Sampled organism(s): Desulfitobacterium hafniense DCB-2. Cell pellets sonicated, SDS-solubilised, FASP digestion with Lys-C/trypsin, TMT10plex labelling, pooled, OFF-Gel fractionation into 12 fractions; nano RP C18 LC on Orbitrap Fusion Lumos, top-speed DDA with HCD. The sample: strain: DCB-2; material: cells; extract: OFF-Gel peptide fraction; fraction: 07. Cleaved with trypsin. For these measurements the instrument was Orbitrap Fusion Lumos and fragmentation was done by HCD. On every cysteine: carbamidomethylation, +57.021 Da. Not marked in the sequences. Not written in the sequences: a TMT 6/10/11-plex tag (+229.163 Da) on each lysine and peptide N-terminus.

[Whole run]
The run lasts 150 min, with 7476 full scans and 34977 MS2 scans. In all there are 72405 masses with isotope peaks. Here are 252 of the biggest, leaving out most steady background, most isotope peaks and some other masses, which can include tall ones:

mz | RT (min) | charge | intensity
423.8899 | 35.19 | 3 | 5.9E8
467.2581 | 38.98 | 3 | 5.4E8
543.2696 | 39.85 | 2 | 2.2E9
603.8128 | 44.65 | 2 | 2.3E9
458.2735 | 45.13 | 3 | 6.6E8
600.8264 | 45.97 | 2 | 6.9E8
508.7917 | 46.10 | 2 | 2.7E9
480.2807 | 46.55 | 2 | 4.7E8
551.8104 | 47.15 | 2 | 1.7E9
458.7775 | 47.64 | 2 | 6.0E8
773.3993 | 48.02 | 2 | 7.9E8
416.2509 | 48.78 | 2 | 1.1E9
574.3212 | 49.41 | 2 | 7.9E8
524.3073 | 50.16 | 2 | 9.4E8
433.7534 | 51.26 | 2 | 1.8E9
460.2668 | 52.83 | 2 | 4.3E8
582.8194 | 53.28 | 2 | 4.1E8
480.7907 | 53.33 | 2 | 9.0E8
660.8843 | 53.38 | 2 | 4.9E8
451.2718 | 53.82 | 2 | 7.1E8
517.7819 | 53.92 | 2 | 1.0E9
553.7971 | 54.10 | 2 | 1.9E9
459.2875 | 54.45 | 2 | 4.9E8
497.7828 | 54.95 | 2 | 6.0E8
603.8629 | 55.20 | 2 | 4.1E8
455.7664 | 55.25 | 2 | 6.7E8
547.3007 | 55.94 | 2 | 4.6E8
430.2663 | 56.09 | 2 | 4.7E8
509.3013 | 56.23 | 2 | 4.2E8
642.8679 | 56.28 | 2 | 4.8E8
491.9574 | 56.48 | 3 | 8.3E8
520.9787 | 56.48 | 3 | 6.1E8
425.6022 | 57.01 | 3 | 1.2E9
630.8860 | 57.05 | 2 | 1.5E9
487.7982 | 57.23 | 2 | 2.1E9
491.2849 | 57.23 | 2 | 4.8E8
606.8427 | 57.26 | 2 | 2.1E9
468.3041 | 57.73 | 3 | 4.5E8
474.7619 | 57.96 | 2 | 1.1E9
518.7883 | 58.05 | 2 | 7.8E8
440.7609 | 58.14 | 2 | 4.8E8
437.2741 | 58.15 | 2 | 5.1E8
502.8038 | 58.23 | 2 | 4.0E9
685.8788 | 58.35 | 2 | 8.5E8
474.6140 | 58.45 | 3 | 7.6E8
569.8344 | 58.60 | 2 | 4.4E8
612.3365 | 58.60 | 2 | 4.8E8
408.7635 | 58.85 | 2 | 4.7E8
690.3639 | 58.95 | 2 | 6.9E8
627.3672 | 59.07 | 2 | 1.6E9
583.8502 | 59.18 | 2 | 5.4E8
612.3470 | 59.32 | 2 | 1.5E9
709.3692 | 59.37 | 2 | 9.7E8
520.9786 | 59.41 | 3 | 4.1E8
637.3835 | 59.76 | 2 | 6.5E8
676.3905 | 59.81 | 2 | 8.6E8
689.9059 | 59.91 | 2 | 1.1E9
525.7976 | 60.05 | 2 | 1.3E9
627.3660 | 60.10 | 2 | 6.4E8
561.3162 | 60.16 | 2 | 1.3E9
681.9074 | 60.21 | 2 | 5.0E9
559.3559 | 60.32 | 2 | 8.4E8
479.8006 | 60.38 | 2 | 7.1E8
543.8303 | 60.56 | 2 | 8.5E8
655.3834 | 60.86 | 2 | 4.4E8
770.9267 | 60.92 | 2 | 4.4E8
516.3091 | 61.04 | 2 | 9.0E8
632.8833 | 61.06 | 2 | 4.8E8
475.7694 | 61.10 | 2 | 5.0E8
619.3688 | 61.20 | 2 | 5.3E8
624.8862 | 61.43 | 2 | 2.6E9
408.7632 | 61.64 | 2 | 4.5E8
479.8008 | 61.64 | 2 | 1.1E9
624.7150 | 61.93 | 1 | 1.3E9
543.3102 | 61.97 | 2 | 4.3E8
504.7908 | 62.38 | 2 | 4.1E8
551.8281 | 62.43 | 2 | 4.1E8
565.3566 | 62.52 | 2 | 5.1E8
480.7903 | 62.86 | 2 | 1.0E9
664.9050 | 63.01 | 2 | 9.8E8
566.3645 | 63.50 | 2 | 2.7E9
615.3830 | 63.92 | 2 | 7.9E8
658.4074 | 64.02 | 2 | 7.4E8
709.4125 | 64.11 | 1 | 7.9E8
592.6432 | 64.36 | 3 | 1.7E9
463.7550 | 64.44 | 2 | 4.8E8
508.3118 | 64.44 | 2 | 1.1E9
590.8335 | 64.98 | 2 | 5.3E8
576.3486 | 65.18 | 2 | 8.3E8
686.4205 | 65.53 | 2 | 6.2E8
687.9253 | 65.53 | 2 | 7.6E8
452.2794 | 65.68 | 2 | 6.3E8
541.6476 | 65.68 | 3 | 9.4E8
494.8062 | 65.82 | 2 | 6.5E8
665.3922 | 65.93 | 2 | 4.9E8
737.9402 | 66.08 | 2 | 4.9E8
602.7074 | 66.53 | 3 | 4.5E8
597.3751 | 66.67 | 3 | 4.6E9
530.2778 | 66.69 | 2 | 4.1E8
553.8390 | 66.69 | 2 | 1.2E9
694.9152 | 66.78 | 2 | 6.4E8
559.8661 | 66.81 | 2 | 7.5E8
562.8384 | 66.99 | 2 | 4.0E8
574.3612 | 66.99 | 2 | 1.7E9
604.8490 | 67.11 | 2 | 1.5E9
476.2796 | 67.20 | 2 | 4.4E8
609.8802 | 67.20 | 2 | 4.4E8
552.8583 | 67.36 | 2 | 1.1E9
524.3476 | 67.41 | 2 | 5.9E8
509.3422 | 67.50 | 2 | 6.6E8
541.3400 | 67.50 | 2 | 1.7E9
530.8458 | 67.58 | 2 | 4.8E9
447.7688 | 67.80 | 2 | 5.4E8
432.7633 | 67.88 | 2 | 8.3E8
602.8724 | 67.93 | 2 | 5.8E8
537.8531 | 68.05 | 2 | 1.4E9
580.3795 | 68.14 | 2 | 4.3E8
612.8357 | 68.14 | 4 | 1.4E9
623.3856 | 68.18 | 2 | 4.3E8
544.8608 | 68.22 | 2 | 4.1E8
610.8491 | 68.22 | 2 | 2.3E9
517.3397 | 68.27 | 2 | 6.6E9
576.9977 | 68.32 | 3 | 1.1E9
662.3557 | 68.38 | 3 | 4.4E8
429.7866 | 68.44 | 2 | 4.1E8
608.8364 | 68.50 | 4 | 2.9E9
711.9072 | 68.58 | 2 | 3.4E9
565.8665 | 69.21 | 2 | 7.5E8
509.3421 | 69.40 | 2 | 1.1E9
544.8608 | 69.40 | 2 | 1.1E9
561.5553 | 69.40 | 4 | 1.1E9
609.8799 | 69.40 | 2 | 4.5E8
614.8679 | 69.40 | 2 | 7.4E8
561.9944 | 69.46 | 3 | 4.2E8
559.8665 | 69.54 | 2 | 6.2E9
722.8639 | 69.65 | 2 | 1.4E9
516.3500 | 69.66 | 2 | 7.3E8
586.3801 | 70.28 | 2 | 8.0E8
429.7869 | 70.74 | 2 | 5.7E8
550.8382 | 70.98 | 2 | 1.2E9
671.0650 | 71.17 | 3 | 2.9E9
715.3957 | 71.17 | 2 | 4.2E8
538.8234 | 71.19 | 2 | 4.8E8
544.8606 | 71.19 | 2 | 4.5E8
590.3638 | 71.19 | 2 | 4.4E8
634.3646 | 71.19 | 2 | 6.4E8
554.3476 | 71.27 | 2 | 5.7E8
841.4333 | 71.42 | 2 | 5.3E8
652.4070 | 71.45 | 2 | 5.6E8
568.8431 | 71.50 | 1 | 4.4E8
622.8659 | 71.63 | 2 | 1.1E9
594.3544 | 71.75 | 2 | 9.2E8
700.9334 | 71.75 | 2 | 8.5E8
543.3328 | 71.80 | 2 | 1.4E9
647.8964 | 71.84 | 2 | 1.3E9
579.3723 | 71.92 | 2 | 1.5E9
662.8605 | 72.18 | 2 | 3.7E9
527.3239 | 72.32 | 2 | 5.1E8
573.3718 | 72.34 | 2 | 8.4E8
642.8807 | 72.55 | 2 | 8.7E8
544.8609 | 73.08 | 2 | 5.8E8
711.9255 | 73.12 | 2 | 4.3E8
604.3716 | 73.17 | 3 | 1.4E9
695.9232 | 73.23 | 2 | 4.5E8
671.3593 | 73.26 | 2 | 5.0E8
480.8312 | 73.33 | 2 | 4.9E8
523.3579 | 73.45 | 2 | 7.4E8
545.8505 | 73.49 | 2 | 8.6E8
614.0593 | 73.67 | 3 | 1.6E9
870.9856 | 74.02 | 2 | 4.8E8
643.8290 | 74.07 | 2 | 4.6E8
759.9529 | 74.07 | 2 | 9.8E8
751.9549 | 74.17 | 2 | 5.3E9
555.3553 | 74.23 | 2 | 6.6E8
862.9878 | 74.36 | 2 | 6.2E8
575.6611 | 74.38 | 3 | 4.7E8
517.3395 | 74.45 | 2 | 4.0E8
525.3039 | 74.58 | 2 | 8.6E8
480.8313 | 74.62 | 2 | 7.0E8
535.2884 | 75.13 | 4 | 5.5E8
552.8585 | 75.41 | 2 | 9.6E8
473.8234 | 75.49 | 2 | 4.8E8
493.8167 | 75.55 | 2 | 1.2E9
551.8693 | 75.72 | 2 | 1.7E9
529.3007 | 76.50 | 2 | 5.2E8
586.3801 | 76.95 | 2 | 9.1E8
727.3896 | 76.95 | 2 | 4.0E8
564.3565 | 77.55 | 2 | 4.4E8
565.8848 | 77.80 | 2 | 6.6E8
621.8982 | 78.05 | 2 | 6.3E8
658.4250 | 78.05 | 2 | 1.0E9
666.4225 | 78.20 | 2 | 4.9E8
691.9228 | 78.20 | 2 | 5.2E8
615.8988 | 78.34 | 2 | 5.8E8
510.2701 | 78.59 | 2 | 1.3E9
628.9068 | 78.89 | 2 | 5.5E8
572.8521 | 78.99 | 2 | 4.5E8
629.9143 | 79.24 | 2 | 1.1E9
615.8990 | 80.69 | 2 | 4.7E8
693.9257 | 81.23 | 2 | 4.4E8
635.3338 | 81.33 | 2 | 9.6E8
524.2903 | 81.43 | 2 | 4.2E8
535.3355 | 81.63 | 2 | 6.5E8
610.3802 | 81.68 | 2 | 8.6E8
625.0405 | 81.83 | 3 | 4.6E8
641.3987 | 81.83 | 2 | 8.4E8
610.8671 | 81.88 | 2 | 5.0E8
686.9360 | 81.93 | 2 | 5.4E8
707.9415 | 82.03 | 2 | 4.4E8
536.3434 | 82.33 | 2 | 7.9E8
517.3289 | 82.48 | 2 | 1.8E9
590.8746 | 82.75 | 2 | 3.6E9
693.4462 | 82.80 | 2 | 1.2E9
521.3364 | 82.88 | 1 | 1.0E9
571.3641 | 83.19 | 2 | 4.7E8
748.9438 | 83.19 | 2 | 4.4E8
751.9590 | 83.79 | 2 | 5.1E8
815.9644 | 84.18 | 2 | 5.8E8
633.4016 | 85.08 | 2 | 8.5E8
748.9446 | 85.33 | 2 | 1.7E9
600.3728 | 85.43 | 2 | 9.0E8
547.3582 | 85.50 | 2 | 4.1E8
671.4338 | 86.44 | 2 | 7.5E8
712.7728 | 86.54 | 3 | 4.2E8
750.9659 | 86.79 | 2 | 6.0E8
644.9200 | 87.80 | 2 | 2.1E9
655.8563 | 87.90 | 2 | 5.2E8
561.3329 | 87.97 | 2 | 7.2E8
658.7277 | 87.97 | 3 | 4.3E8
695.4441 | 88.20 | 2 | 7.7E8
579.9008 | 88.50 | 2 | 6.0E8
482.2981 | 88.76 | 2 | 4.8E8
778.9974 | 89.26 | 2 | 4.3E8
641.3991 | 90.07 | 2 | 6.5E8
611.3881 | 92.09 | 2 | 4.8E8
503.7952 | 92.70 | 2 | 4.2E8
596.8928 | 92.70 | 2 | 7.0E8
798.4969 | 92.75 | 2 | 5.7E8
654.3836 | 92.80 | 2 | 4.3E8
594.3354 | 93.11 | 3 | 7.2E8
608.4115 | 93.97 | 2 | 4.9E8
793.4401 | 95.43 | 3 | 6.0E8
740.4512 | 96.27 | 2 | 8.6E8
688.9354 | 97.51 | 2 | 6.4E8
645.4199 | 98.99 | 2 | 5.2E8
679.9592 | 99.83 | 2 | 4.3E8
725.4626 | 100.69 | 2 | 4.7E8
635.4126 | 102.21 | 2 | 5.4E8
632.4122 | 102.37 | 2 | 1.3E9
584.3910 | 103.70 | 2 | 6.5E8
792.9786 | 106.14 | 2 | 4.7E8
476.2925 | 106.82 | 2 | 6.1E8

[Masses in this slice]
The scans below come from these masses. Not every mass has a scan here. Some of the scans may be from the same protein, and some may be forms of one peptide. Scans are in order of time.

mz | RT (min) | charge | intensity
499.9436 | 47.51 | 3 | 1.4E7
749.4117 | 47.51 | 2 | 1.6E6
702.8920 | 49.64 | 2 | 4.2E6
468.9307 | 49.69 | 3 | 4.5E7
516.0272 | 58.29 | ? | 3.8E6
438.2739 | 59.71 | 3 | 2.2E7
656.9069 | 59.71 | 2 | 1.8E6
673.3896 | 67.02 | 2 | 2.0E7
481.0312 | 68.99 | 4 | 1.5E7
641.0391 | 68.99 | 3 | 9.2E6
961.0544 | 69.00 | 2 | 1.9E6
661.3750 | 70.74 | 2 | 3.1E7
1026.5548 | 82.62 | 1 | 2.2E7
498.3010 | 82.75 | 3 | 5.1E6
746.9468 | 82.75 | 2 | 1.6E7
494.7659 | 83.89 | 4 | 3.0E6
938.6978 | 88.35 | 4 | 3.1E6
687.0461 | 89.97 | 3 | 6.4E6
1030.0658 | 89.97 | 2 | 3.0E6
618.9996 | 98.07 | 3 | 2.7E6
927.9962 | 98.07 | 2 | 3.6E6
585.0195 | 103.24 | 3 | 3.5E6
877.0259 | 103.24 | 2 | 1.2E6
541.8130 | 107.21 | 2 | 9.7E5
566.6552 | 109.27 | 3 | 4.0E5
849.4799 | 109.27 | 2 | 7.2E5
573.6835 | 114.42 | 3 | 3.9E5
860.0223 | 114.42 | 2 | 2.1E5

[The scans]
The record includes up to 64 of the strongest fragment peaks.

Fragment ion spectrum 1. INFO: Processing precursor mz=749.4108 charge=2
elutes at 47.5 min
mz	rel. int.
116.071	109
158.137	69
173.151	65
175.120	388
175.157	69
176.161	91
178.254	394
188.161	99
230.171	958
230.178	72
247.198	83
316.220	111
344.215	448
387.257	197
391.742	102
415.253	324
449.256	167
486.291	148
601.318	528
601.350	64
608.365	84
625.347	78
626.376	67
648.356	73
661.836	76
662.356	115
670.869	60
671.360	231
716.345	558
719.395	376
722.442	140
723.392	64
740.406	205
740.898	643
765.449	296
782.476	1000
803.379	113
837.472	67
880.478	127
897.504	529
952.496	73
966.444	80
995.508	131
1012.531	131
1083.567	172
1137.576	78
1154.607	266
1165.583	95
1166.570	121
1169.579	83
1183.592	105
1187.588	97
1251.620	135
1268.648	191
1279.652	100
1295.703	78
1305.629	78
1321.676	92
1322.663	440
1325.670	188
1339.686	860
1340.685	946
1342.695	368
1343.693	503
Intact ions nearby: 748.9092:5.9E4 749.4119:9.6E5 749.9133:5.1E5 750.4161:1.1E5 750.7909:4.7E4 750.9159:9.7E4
What it could be:
1) NAADDSYKR (99%)
Ions assigned: y1 175.120, intact tag 230.171, a1 316.220, b1 344.215, a2 387.257, y4(2+) 391.742, b2 415.253, y5(2+) 449.256, b3 486.291, b4 601.318, internal SYK 608.365, b8(2+) 662.356, b5 716.345, internal DSYK 723.392, p-H2O(2+) 740.406, p-NH3(2+) 740.898, y4-NH3 765.449, y4 782.476, b6 803.379, y5-NH3 880.478, y5 897.504, b7 966.444, y6-NH3 995.508, y6 1012.531, y7 1083.567, y8-NH3 1137.576, y8 1154.607

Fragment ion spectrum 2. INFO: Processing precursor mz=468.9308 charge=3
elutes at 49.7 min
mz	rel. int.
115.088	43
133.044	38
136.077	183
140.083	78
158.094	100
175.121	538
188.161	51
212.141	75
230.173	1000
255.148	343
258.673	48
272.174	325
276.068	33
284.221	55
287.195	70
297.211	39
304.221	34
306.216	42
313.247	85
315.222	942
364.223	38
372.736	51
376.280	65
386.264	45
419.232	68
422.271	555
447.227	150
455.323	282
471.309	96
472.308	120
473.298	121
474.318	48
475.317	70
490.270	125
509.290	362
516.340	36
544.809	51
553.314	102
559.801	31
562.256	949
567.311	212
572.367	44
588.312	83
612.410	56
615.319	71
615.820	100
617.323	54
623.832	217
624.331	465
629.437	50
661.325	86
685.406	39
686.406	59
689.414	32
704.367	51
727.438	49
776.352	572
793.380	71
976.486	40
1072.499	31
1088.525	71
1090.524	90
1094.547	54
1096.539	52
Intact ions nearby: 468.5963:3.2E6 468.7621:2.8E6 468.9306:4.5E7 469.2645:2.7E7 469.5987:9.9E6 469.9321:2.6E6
What it could be:
1) GCDVDKPR (99%)
Ions assigned: immonium C(cam) 133.044, y1-NH3 158.094, y1 175.121, intact tag 230.173, y2-NH3 255.148, y2 272.174, internal CD 276.068, b1 287.195, y3(2+) 315.222, y4-NH3(2+) 364.223, y4(2+) 372.736, a2 419.232, y5(2+) 422.271, b2 447.227, internal KP 455.323, internal DK 473.298, y7(2+) 559.801, b3 562.256, b6(2+) 567.311, internal VDK 572.367, y3-NH3 612.410, y3 629.437, b4 661.325, y4-NH3 727.438, b5 776.352

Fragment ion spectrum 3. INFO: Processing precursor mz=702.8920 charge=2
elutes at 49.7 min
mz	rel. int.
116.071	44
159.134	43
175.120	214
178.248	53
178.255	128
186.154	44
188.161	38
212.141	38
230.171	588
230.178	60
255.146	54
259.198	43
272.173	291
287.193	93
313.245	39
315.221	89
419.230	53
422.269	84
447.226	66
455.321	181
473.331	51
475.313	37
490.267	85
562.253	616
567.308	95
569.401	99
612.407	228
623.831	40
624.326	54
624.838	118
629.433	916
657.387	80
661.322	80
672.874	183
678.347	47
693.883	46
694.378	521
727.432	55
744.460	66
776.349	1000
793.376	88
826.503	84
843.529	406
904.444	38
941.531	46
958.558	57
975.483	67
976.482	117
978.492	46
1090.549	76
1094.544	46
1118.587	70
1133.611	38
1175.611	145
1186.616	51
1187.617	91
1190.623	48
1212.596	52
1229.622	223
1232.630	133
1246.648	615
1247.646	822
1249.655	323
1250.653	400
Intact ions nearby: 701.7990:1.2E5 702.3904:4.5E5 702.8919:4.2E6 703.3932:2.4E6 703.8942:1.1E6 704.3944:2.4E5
The same neutral mass as scan 2, in a different charge state and at about the same time. Shared peaks include that scan's b3, b4, b5, b6(2+), y1, y2, y3 and y5(2+).
What it could be:
1) GCDVDKPR (99%)
Ions assigned: y1 175.120, intact tag 230.171, y2-NH3 255.146, a1 259.198, y2 272.173, b1 287.193, a2 419.230, y5(2+) 422.269, b2 447.226, internal KP 455.321, b3 562.253, b6(2+) 567.308, y3-NH3 612.407, y3 629.433, b4 661.322, p-H2O(2+) 693.883, p-NH3(2+) 694.378, y4-NH3 727.432, y4 744.460, b5 776.349, y5-NH3 826.503, y5 843.529, y6-NH3 941.531, y6 958.558, y7 1118.587, b6 1133.611

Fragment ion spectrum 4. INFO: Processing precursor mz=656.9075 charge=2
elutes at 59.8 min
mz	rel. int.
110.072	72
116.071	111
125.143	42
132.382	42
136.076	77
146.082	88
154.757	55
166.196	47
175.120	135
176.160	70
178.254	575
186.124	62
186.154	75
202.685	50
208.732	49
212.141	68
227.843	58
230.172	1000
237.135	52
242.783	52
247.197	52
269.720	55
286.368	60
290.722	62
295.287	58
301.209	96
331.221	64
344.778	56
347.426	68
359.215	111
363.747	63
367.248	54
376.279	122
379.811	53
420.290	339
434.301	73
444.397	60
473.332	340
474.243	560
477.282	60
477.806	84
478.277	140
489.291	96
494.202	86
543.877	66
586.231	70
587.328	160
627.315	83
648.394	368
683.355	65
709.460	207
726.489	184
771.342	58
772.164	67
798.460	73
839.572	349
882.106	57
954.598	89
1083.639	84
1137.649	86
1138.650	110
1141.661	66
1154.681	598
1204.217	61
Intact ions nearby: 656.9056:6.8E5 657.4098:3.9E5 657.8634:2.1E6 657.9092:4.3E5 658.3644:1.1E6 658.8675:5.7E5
What it could be:
1) EDLPRPK (95%)
Ions assigned: intact tag 230.172, a1 331.221, b1 359.215, y4(2+) 363.747, internal LPR 367.248, y1 376.279, y5(2+) 420.290, y2 473.332, b2 474.243, y6(2+) 477.806, b3 587.328, p-NH3(2+) 648.394, y4-NH3 709.460, y4 726.489, y5 839.572, y6 954.598

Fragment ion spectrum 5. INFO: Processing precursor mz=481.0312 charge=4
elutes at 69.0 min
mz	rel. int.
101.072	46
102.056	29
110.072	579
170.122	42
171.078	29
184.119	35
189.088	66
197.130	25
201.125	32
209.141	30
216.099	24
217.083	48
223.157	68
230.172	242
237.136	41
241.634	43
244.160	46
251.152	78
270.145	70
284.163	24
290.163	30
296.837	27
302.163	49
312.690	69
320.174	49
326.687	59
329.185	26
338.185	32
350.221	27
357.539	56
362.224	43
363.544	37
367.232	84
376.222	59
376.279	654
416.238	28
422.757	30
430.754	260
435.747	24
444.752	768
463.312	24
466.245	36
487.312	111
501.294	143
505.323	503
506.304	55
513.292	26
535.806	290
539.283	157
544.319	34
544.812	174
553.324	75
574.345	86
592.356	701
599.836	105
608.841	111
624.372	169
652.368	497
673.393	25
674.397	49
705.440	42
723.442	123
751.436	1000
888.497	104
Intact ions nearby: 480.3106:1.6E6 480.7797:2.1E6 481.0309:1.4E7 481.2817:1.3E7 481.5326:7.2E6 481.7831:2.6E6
What it could be:
1) HDGLVHISQISEK (99%)
Ions assigned: immonium Q 101.072, immonium E 102.056, immonium H 110.072, b1(2+) 184.119, internal SE-CO 189.088, internal IS 201.125, internal VH-CO 209.141, internal SQ 216.099, internal SE 217.083, internal HI-CO 223.157, intact tag 230.172, internal VH 237.136, b2(2+) 241.634, y2-H2O(2+) 244.160, internal HI 251.152, b3(2+) 270.145, b6(3+) 296.837, internal HIS-H2O 320.174, b4(2+) 326.687, internal ISQ 329.185, internal HIS 338.185, internal LVH 350.221, b8(3+) 363.544, b1 367.232, b5(2+) 376.222, y1 376.279, b6-H2O(2+) 435.747, b6(2+) 444.752, internal HISQ 466.245, y2-H2O 487.312, b7(2+) 501.294, y2 505.323, b8-H2O(2+) 535.806, b3 539.283, b8(2+) 544.812, y3-H2O 574.345, y3 592.356, b9-H2O(2+) 599.836, b9(2+) 608.841, a4 624.372, b4 652.368, y4 705.440, a5 723.442, b5 751.436, b6 888.497

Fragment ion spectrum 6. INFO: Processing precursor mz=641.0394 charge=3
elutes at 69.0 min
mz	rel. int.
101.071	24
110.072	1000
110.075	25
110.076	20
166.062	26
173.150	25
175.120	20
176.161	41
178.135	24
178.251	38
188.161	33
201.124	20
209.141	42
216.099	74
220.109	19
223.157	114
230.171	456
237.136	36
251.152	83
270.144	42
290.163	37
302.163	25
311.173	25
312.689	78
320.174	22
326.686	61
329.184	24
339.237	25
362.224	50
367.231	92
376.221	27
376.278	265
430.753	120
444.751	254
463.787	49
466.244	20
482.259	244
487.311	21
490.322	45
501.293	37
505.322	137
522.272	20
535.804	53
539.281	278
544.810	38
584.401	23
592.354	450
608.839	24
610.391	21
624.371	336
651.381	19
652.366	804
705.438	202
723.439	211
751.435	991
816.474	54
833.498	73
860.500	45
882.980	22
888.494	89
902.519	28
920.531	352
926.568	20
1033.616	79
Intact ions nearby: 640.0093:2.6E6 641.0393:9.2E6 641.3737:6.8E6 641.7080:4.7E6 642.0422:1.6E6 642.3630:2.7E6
The same neutral mass as scan 5, at another charge and at about the same time. Recurring here: that scan's b6(2+), b7(2+), b8(2+), b9(2+), y1, y2, y3 and y4.
What it could be:
1) HDGLVHISQISEK (99%)
Ions assigned: immonium Q 101.071, immonium H 110.072, internal IS 201.124, internal VH-CO 209.141, internal SQ 216.099, internal HI-CO 223.157, intact tag 230.171, internal VH 237.136, internal HI 251.152, b3(2+) 270.144, internal ISQ-H2O 311.173, b4(2+) 326.686, internal ISQ 329.184, a1 339.237, b1 367.231, b5(2+) 376.221, y1 376.278, b6(2+) 444.751, internal HISQ 466.244, b2 482.259, y2-H2O 487.311, b7(2+) 501.293, y2 505.322, b8-H2O(2+) 535.804, b3 539.281, b8(2+) 544.810, y3 592.354, b9(2+) 608.839, a4 624.371, b4 652.366, y4 705.438, a5 723.439, b5 751.435, y5-NH3 816.474, y5 833.498, a6 860.500, b6 888.494, y6-H2O 902.519, y6 920.531, y7 1033.616

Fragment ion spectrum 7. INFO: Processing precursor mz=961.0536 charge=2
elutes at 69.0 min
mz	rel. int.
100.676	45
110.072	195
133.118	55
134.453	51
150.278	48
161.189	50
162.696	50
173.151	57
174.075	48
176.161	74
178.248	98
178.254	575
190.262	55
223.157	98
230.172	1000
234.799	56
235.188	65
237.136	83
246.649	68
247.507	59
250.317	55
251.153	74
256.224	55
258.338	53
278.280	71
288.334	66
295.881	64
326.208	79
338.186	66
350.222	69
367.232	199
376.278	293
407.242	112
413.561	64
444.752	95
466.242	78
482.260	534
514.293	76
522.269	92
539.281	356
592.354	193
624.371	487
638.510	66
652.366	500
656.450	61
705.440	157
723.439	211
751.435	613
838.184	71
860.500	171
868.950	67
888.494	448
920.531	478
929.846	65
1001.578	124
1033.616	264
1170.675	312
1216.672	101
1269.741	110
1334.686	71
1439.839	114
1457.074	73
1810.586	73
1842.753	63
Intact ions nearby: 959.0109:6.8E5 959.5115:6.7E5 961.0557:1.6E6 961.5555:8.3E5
The same neutral mass as scan 5, in a different charge state and at about the same time. Shared peaks include that scan's b3, b4, b5, b6, b6(2+), y1, y3 and y4.
What it could be:
1) HDGLVHISQISEK (99%)
Ions assigned: immonium H 110.072, internal HI-CO 223.157, intact tag 230.172, internal VH 237.136, internal HI 251.153, internal HIS 338.186, internal LVH 350.222, b1 367.232, y1 376.278, internal GLVH 407.242, b6(2+) 444.752, internal HISQ 466.242, b2 482.260, b3 539.281, y3 592.354, a4 624.371, b4 652.366, y4 705.440, a5 723.439, b5 751.435, a6 860.500, b6 888.494, y6 920.531, b7 1001.578, y7 1033.616, y8 1170.675, b9 1216.672, y9 1269.741

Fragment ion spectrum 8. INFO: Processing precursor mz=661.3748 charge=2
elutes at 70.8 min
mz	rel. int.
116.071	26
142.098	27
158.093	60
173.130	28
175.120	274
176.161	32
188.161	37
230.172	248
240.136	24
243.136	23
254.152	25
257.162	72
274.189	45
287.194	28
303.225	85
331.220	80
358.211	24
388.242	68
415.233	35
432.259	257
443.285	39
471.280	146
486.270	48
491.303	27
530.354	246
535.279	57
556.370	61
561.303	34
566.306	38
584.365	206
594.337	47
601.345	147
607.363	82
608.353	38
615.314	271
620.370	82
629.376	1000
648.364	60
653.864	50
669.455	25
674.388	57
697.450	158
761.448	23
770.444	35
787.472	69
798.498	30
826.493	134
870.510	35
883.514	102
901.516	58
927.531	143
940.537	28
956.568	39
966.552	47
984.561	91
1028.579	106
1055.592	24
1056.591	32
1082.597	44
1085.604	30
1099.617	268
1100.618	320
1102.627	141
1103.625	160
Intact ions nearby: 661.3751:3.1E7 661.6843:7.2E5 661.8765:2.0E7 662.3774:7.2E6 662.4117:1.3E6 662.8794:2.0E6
What it could be:
1) TGM[Oxidation]ILEGTVR (99%)
Ions assigned: y1-NH3 158.093, y1 175.120, intact tag 230.172, y2-NH3 257.162, y2 274.189, a1 303.225, b1 331.220, y3-NH3 358.211, b2 388.242, y4-NH3 415.233, y4 432.259, b3-CH4SO 471.280, b3 535.279, y5 561.303, b4-CH4SO 584.365, a4 620.370, p-CH4SO(2+) 629.376, b4 648.364, y6 674.388, b5-CH4SO 697.450, b5 761.448, y7-NH3 770.444, y7 787.472, b6-CH4SO 826.493, y8-CH4SO 870.510, b7-CH4SO 883.514, y9-CH4SO 927.531, b8-CH4SO 984.561

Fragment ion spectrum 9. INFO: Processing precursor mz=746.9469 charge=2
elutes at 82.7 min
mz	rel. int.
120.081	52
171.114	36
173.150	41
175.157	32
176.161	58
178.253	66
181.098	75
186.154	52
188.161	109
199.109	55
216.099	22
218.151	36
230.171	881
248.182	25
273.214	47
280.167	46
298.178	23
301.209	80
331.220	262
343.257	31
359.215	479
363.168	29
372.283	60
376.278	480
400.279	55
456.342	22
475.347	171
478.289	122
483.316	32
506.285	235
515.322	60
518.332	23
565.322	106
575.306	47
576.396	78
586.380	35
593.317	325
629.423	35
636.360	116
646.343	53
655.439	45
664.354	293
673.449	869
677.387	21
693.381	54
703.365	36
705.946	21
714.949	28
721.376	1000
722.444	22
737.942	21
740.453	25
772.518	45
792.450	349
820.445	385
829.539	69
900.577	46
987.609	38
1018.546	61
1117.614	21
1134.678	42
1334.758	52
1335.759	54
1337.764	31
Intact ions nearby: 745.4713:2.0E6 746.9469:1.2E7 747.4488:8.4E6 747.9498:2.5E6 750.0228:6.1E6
What it could be:
1) EFSAGVPTVK (99%)
Ions assigned: immonium F 120.081, internal PT-CO 171.114, internal PT-H2O 181.098, internal PT 199.109, internal SAG 216.099, intact tag 230.171, internal VPT-H2O 280.167, internal VPT 298.178, a1 331.220, b1 359.215, internal FSAG 363.168, y1 376.278, y2 475.347, a2 478.289, b2 506.285, a3 565.322, b3-H2O 575.306, y3 576.396, b3 593.317, a4 636.360, b4-H2O 646.343, y4-H2O 655.439, b4 664.354, y4 673.449, a5 693.381, b5-H2O 703.365, b5 721.376, p-H2O(2+) 737.942, y5 772.518, a6 792.450, b6 820.445, y6 829.539, y7 900.577, y8 987.609, b8 1018.546, b9 1117.614, y9 1134.678

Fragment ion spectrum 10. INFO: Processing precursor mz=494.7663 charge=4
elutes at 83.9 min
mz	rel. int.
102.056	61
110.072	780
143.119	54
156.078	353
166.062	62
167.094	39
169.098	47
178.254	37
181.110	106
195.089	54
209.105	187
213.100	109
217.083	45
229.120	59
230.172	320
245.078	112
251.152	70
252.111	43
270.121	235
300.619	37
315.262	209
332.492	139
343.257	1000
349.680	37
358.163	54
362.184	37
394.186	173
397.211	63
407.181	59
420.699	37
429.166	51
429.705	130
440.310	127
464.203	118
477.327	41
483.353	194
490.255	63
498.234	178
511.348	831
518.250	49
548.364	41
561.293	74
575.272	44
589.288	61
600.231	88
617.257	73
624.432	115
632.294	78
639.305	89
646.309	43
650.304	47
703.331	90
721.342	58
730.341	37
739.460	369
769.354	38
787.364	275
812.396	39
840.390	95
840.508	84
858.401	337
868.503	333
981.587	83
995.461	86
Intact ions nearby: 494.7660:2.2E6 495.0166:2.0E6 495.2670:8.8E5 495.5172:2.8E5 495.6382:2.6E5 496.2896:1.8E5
What it could be: none found

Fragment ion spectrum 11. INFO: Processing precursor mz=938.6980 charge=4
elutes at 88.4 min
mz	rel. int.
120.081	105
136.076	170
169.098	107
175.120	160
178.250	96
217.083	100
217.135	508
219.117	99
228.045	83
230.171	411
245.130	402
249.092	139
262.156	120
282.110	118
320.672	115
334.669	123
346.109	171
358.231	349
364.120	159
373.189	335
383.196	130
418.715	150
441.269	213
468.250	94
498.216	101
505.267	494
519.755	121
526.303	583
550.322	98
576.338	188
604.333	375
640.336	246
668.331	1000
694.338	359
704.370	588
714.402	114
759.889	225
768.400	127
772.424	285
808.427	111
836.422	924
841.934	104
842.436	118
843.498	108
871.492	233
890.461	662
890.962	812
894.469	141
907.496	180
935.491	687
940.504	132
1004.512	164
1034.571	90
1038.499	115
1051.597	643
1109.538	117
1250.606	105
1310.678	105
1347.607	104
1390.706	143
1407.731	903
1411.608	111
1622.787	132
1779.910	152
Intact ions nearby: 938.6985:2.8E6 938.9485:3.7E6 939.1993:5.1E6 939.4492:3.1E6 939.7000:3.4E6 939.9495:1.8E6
What it could be: unidentified

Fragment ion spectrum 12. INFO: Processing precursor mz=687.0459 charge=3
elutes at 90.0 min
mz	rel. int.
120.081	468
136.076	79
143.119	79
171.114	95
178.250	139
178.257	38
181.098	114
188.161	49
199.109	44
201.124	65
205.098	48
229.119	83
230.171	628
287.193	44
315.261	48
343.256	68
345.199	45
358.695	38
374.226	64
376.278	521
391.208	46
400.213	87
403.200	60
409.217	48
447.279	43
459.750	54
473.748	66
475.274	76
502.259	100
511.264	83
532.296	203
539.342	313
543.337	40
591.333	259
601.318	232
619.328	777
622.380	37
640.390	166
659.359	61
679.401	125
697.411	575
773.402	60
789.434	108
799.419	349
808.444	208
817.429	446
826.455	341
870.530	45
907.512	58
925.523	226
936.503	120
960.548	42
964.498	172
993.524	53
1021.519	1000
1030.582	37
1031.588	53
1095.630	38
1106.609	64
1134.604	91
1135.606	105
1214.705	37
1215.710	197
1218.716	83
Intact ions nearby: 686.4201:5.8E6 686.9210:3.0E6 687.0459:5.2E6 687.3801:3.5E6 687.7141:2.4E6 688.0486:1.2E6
What it could be:
1) GSTGSPTFGIVEGTYK (99%)
Ions assigned: immonium F 120.081, immonium Y 136.076, internal GI-CO 143.119, internal GI 171.114, internal PT-H2O 181.098, internal PT 199.109, internal VE-CO 201.124, internal FG 205.098, internal VE 229.119, intact tag 230.171, b1 287.193, b2 374.226, y1 376.278, internal PTFG 403.200, a3 447.279, b3 475.274, b4 532.296, y2 539.342, a5 591.333, b5-H2O 601.318, b5 619.328, y3-H2O 622.380, y3 640.390, y4-H2O 679.401, y4 697.411, a7 789.434, b7-H2O 799.419, y5-H2O 808.444, b7 817.429, y5 826.455, y6-H2O 907.512, y6 925.523, a8 936.503, b8 964.498, a9 993.524, b9 1021.519, y8 1095.630, a10 1106.609, b10 1134.604, b10+i 1135.606

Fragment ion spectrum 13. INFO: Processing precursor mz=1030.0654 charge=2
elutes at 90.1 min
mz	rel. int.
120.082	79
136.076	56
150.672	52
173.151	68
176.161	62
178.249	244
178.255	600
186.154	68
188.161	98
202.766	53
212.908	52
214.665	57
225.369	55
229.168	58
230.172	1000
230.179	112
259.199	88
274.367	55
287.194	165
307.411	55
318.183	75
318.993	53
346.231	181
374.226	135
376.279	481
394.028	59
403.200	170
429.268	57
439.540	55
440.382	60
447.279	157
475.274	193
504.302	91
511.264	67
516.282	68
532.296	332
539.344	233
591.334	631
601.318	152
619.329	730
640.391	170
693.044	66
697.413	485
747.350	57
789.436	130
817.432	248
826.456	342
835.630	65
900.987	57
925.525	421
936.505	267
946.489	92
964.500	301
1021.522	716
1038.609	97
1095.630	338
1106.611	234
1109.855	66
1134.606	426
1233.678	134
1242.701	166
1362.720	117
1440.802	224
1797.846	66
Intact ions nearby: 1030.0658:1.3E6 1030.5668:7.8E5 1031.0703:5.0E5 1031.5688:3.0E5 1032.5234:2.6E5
Same neutral mass as scan 12, in a different charge state and at about the same time. The peaks in common include scan 12's b10, y1, y2, y3, y4, y5, y6 and y8.
What it could be:
1) GSTGSPTFGIVEGTYK (99%)
Ions assigned: immonium F 120.082, immonium Y 136.076, intact tag 230.172, a1 259.199, b1 287.194, internal FGI 318.183, a2 346.231, b2 374.226, y1 376.279, internal PTFG 403.200, a3 447.279, b3 475.274, a4 504.302, internal PTFGI 516.282, b4 532.296, y2 539.344, a5 591.334, b5-H2O 601.318, b5 619.329, y3 640.391, y4 697.413, a7 789.436, b7 817.432, y5 826.456, y6 925.525, a8 936.505, b8-H2O 946.489, b8 964.500, b9 1021.522, y7 1038.609, y8 1095.630, a10 1106.611, b10 1134.606, b11 1233.678, y9 1242.701, b12 1362.720, y11 1440.802

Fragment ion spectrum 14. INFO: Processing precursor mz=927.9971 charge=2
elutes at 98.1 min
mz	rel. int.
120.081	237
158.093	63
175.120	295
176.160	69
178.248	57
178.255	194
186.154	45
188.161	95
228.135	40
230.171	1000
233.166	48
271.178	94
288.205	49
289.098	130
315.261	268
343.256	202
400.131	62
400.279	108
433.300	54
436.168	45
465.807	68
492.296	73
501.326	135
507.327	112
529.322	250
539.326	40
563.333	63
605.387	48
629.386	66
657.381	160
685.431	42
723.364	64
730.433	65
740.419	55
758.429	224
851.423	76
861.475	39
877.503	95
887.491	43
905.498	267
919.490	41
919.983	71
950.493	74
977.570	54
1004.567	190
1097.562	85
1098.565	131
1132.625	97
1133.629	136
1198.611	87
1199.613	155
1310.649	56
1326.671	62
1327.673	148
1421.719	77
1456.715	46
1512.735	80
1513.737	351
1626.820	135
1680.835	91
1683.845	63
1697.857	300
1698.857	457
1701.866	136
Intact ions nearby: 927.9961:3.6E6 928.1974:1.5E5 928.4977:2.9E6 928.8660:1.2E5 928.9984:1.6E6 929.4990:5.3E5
What it could be:
1) LGEQTFVQCAGFIR (99%)
Ions assigned: immonium F 120.081, y1-NH3 158.093, y1 175.120, internal VQ 228.135, intact tag 230.171, y2-NH3 271.178, y2 288.205, internal QC 289.098, a1 315.261, b1 343.256, b2 400.279, internal CAGF 436.168, y4 492.296, a3 501.326, b3 529.322, y5 563.333, a4 629.386, b4 657.381, y6 723.364, a5 730.433, b5-H2O 740.419, b5 758.429, y7 851.423, a6 877.503, b6-H2O 887.491, b6 905.498, p-NH3(2+) 919.490, y8 950.493, b7 1004.567, y9 1097.562, b8 1132.625, b8+i 1133.629, y10 1198.611, y11 1326.671, y13 1512.735

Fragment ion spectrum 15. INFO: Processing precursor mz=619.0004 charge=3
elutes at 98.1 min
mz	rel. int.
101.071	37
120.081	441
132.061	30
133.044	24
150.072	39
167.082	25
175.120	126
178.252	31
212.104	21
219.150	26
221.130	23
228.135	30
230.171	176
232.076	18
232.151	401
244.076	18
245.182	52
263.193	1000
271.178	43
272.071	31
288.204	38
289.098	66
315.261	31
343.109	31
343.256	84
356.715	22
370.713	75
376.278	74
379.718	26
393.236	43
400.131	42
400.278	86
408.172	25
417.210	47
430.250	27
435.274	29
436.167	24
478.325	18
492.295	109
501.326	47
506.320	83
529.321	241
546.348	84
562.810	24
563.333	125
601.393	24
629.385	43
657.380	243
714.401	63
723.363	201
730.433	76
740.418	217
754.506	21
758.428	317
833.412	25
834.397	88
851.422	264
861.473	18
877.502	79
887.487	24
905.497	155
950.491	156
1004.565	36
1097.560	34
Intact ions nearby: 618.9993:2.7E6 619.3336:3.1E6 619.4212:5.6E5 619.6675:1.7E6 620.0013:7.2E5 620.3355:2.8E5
Same neutral mass as scan 14, in a different charge state and at about the same time. The peaks in common include scan 14's y1, y2, y4, y5, y6, y7, y8 and y9.
What it could be:
1) LGEQTFVQCAGFIR (99%)
Ions assigned: immonium Q 101.071, immonium F 120.081, immonium C(cam) 133.044, y1 175.120, internal VQ 228.135, intact tag 230.171, internal CA 232.076, y2-NH3 271.178, y2 288.204, internal QC 289.098, a1 315.261, b1 343.256, b2 400.278, y3 435.274, internal CAGF 436.167, y4 492.295, a3 501.326, b3 529.321, y5 563.333, a4 629.385, b4 657.380, y6 723.363, a5 730.433, b5-H2O 740.418, b5 758.428, y7-NH3 834.397, y7 851.422, a6 877.502, b6-H2O 887.487, b6 905.497, y8 950.491, b7 1004.565, y9 1097.560

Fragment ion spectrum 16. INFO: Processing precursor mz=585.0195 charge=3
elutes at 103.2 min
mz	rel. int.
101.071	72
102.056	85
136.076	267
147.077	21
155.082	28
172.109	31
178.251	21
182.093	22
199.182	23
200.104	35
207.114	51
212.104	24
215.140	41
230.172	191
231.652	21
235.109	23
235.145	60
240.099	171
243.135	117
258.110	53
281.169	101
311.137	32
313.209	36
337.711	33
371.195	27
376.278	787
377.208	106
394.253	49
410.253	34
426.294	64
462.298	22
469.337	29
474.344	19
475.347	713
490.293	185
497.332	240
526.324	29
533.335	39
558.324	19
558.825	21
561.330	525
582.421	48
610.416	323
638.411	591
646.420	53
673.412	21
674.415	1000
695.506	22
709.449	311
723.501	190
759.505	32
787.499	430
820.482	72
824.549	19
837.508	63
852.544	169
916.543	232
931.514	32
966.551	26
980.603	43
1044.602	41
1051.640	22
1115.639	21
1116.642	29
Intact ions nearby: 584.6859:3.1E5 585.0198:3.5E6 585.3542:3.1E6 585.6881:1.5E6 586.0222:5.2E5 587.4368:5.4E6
What it could be:
1) M[Oxidation]LALLEQAYVK (99%)
Ions assigned: immonium Q 101.071, immonium E 102.056, immonium Y 136.076, internal QA-CO 172.109, internal QA 200.104, internal AY-CO 207.114, internal LE-CO 215.140, intact tag 230.172, internal AY 235.109, internal EQ-H2O 240.099, internal LE 243.135, internal EQ 258.110, internal LEQ 371.195, y1 376.278, b1 377.208, b2-CH4SO 426.294, a2 462.298, y2 475.347, b2 490.293, b3-CH4SO 497.332, a3 533.335, b3 561.330, b4-CH4SO 610.416, y3 638.411, a4 646.420, b4 674.415, y4 709.449, b5-CH4SO 723.501, a5 759.505, b5 787.499, y5-NH3 820.482, y5 837.508, b6-CH4SO 852.544, b6 916.543, y6 966.551, b7-CH4SO 980.603, b7 1044.602, b8-CH4SO 1051.640, b8 1115.639, b8+i 1116.642

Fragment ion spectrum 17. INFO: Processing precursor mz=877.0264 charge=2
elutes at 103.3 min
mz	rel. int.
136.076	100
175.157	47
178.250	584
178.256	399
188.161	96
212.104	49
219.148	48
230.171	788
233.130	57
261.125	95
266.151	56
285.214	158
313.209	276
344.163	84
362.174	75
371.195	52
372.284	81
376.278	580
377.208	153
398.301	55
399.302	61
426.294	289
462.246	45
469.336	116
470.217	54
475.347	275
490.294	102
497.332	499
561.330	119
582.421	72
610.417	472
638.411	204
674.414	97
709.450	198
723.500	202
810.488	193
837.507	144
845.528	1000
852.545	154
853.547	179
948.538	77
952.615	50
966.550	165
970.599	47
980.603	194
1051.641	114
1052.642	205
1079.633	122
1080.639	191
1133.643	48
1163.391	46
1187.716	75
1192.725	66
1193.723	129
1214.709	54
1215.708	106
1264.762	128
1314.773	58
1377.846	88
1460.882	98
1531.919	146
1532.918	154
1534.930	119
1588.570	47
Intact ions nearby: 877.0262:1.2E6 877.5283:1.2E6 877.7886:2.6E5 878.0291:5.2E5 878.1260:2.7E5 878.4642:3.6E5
The same neutral mass as scan 16, in a different charge state and at about the same time. Shared peaks include scan 16's b3, b4, y1, y2, y3, y4, y5 and y6.
What it could be:
1) M[Oxidation]LALLEQAYVK (99%)
Ions assigned: immonium Y 136.076, intact tag 230.171, internal LEQ 371.195, y1 376.278, b1 377.208, b2-CH4SO 426.294, y2 475.347, b2 490.294, b3-CH4SO 497.332, b3 561.330, b4-CH4SO 610.417, y3 638.411, b4 674.414, y4 709.450, b5-CH4SO 723.500, y5 837.507, b6-CH4SO 852.545, y6-H2O 948.538, y6 966.550, b7-CH4SO 980.603, b8-CH4SO 1051.641, y7 1079.633, y8 1192.725, b9-CH4SO 1214.709

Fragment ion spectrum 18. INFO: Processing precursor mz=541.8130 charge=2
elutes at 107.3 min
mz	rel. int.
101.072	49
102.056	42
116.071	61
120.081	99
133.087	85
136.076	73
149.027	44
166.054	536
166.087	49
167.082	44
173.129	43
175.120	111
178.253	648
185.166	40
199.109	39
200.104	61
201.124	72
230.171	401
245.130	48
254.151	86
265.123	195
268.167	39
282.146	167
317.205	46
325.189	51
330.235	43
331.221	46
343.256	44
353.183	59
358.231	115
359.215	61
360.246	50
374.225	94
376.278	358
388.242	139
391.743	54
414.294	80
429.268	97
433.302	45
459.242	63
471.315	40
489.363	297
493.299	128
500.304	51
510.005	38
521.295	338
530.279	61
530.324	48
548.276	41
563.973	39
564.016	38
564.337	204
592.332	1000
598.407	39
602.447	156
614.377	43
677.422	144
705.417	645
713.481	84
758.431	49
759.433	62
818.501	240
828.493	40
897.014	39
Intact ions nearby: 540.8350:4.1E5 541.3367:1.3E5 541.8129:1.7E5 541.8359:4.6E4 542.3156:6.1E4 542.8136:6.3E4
What it could be:
1) GSFAILVM[Oxidation] (99%)
Ions assigned: y1-CH4SO 102.056, immonium F 120.081, y1 166.054, y2-CH4SO 201.124, intact tag 230.171, y2 265.123, b2 374.225, a3 493.299, b3 521.295, a4 564.337, b4 592.332, a5 677.422, b5 705.417, b6 818.501

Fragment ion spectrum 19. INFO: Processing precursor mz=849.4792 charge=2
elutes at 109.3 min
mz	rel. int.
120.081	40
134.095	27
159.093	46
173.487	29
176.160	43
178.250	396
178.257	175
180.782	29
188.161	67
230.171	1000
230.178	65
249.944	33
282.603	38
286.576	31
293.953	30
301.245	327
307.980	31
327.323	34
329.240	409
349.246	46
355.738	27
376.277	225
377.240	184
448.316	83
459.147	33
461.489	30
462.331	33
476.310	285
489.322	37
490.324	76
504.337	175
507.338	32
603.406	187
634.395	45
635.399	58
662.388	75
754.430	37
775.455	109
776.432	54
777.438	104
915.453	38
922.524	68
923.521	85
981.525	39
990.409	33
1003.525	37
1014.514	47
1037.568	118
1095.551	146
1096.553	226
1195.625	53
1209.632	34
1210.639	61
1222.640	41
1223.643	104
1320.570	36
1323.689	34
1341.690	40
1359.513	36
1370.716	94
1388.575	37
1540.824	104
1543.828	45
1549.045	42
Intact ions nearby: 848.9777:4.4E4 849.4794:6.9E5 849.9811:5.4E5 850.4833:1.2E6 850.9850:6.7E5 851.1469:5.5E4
What it could be:
1) VFWNFGDVQK (99%)
Ions assigned: immonium F 120.081, immonium W 159.093, intact tag 230.171, a1 301.245, b1 329.240, y1 376.277, a2 448.316, b2 476.310, y2 504.337, y3 603.406, a3 634.395, b3 662.388, y5 775.455, b4 776.432, y6 922.524, b7 1095.551, y8 1222.640

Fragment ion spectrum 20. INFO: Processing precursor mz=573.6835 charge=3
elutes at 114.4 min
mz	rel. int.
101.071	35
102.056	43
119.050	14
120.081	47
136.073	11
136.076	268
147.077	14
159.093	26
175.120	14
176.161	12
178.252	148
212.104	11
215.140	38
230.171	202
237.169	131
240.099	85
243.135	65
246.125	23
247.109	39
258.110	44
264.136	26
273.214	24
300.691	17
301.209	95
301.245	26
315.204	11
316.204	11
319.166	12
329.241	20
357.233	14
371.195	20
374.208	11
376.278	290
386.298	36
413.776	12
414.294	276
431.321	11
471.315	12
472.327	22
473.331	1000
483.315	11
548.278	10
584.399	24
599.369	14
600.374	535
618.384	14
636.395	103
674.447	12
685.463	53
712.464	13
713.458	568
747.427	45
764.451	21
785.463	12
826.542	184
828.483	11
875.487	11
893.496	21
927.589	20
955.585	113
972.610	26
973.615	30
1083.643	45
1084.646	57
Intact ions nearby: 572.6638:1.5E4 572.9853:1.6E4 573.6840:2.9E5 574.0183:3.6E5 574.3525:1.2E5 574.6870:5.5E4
What it could be:
1) ALWILEQYPK (99%)
Ions assigned: immonium Q 101.071, immonium E 102.056, immonium Y 136.076, immonium W 159.093, internal LE-CO 215.140, intact tag 230.171, y2(2+) 237.169, internal EQ-H2O 240.099, internal LE 243.135, internal EQ 258.110, a1 273.214, b1 301.209, internal LEQ 371.195, y1 376.278, a2 386.298, b2 414.294, y2 473.331, b3 600.374, y3-H2O 618.384, y3 636.395, a4 685.463, b4 713.458, y4-NH3 747.427, y4 764.451, b5 826.542, y5-H2O 875.487, y5 893.496, a6 927.589, b6 955.585, b7 1083.643, b7+i 1084.646

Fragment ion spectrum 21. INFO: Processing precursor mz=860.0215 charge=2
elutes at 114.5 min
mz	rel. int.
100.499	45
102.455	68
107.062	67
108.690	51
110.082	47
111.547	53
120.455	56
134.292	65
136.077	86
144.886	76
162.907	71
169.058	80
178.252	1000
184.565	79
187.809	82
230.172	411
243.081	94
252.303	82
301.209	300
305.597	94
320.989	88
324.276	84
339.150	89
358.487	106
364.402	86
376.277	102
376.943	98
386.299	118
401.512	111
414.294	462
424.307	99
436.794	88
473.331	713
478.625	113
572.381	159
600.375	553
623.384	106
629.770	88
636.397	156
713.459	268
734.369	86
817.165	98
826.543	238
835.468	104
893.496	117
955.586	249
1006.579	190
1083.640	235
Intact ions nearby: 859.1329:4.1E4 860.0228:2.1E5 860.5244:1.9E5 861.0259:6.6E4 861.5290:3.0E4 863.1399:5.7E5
The same neutral mass as scan 20, at another charge and at about the same time. The peaks in common include scan 20's b4, b5, b6, b7, y1, y2, y3 and y5.
What it could be:
1) ALWILEQYPK (99%)
Ions assigned: immonium Y 136.077, intact tag 230.172, b1 301.209, y1 376.277, a2 386.299, b2 414.294, y2 473.331, a3 572.381, b3 600.375, y3 636.397, b4 713.459, b5 826.543, y5 893.496, b6 955.586, y6 1006.579, b7 1083.640

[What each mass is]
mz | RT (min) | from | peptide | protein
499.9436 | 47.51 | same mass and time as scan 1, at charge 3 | NAADDSYKR | RNA binding S1 domain protein (B8G2C6)
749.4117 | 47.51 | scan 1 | NAADDSYKR | RNA binding S1 domain protein (B8G2C6)
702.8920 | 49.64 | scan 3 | GCDVDKPR | glmS
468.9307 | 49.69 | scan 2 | GCDVDKPR | glmS
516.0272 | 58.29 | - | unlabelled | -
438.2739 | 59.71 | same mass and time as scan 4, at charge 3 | EDLPRPK | RNA binding S1 domain protein (B8G2C6)
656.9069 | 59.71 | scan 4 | EDLPRPK | RNA binding S1 domain protein (B8G2C6)
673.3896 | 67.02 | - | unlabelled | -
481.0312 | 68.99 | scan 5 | HDGLVHISQISEK | RNA binding S1 domain protein (B8G2C6)
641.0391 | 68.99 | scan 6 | HDGLVHISQISEK | RNA binding S1 domain protein (B8G2C6)
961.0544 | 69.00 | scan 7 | HDGLVHISQISEK | RNA binding S1 domain protein (B8G2C6)
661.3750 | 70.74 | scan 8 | TGM[Oxidation]ILEGTVR | RNA binding S1 domain protein (B8G2C6)
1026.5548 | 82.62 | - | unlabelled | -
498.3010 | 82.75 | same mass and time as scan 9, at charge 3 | EFSAGVPTVK | RNA binding S1 domain protein (B8G2C6)
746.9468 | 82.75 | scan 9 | EFSAGVPTVK | RNA binding S1 domain protein (B8G2C6)
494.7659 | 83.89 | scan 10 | unlabelled | -
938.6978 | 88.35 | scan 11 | unlabelled | -
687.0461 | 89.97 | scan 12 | GSTGSPTFGIVEGTYK | Cell shape-determining protein MreC (B8FVF3)
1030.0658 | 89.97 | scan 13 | GSTGSPTFGIVEGTYK | Cell shape-determining protein MreC (B8FVF3)
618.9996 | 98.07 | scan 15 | LGEQTFVQCAGFIR | RNA binding S1 domain protein (B8G2C6)
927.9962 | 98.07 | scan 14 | LGEQTFVQCAGFIR | RNA binding S1 domain protein (B8G2C6)
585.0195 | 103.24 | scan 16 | M[Oxidation]LALLEQAYVK | RNA binding S1 domain protein (B8G2C6)
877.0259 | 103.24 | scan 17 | M[Oxidation]LALLEQAYVK | RNA binding S1 domain protein (B8G2C6)
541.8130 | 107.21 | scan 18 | GSFAILVM[Oxidation] | glmS
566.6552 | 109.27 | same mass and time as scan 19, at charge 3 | VFWNFGDVQK | Cell shape-determining protein MreC (B8FVF3)
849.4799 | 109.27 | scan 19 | VFWNFGDVQK | Cell shape-determining protein MreC (B8FVF3)
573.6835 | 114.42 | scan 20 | ALWILEQYPK | RNA binding S1 domain protein (B8G2C6)
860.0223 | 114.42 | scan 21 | ALWILEQYPK | RNA binding S1 domain protein (B8G2C6)

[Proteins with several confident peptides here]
- Scans 1, 4, 5, 6, 7, 8, 9, 14, 15, 16, 17, 20 and 21: 8 peptides of RNA binding S1 domain protein (Dhaf_1388, B8G2C6). These scans cover residues 124-133, 242-252, 262-270, 528-541, 598-607, 622-628, 641-650 and 665-677 of its 721 residues.
- Scans 2, 3 and 18: 2 peptides of Glutamine--fructose-6-phosphate aminotransferase [isomerizing] (glmS, B8FX13). These scans cover residues 154-161 and 591-598 of its 607 residues.
- Scans 12, 13 and 19: 2 peptides of Cell shape-determining protein MreC (Dhaf_4350, B8FVF3). These scans cover residues 66-75 and 191-206 of its 288 residues.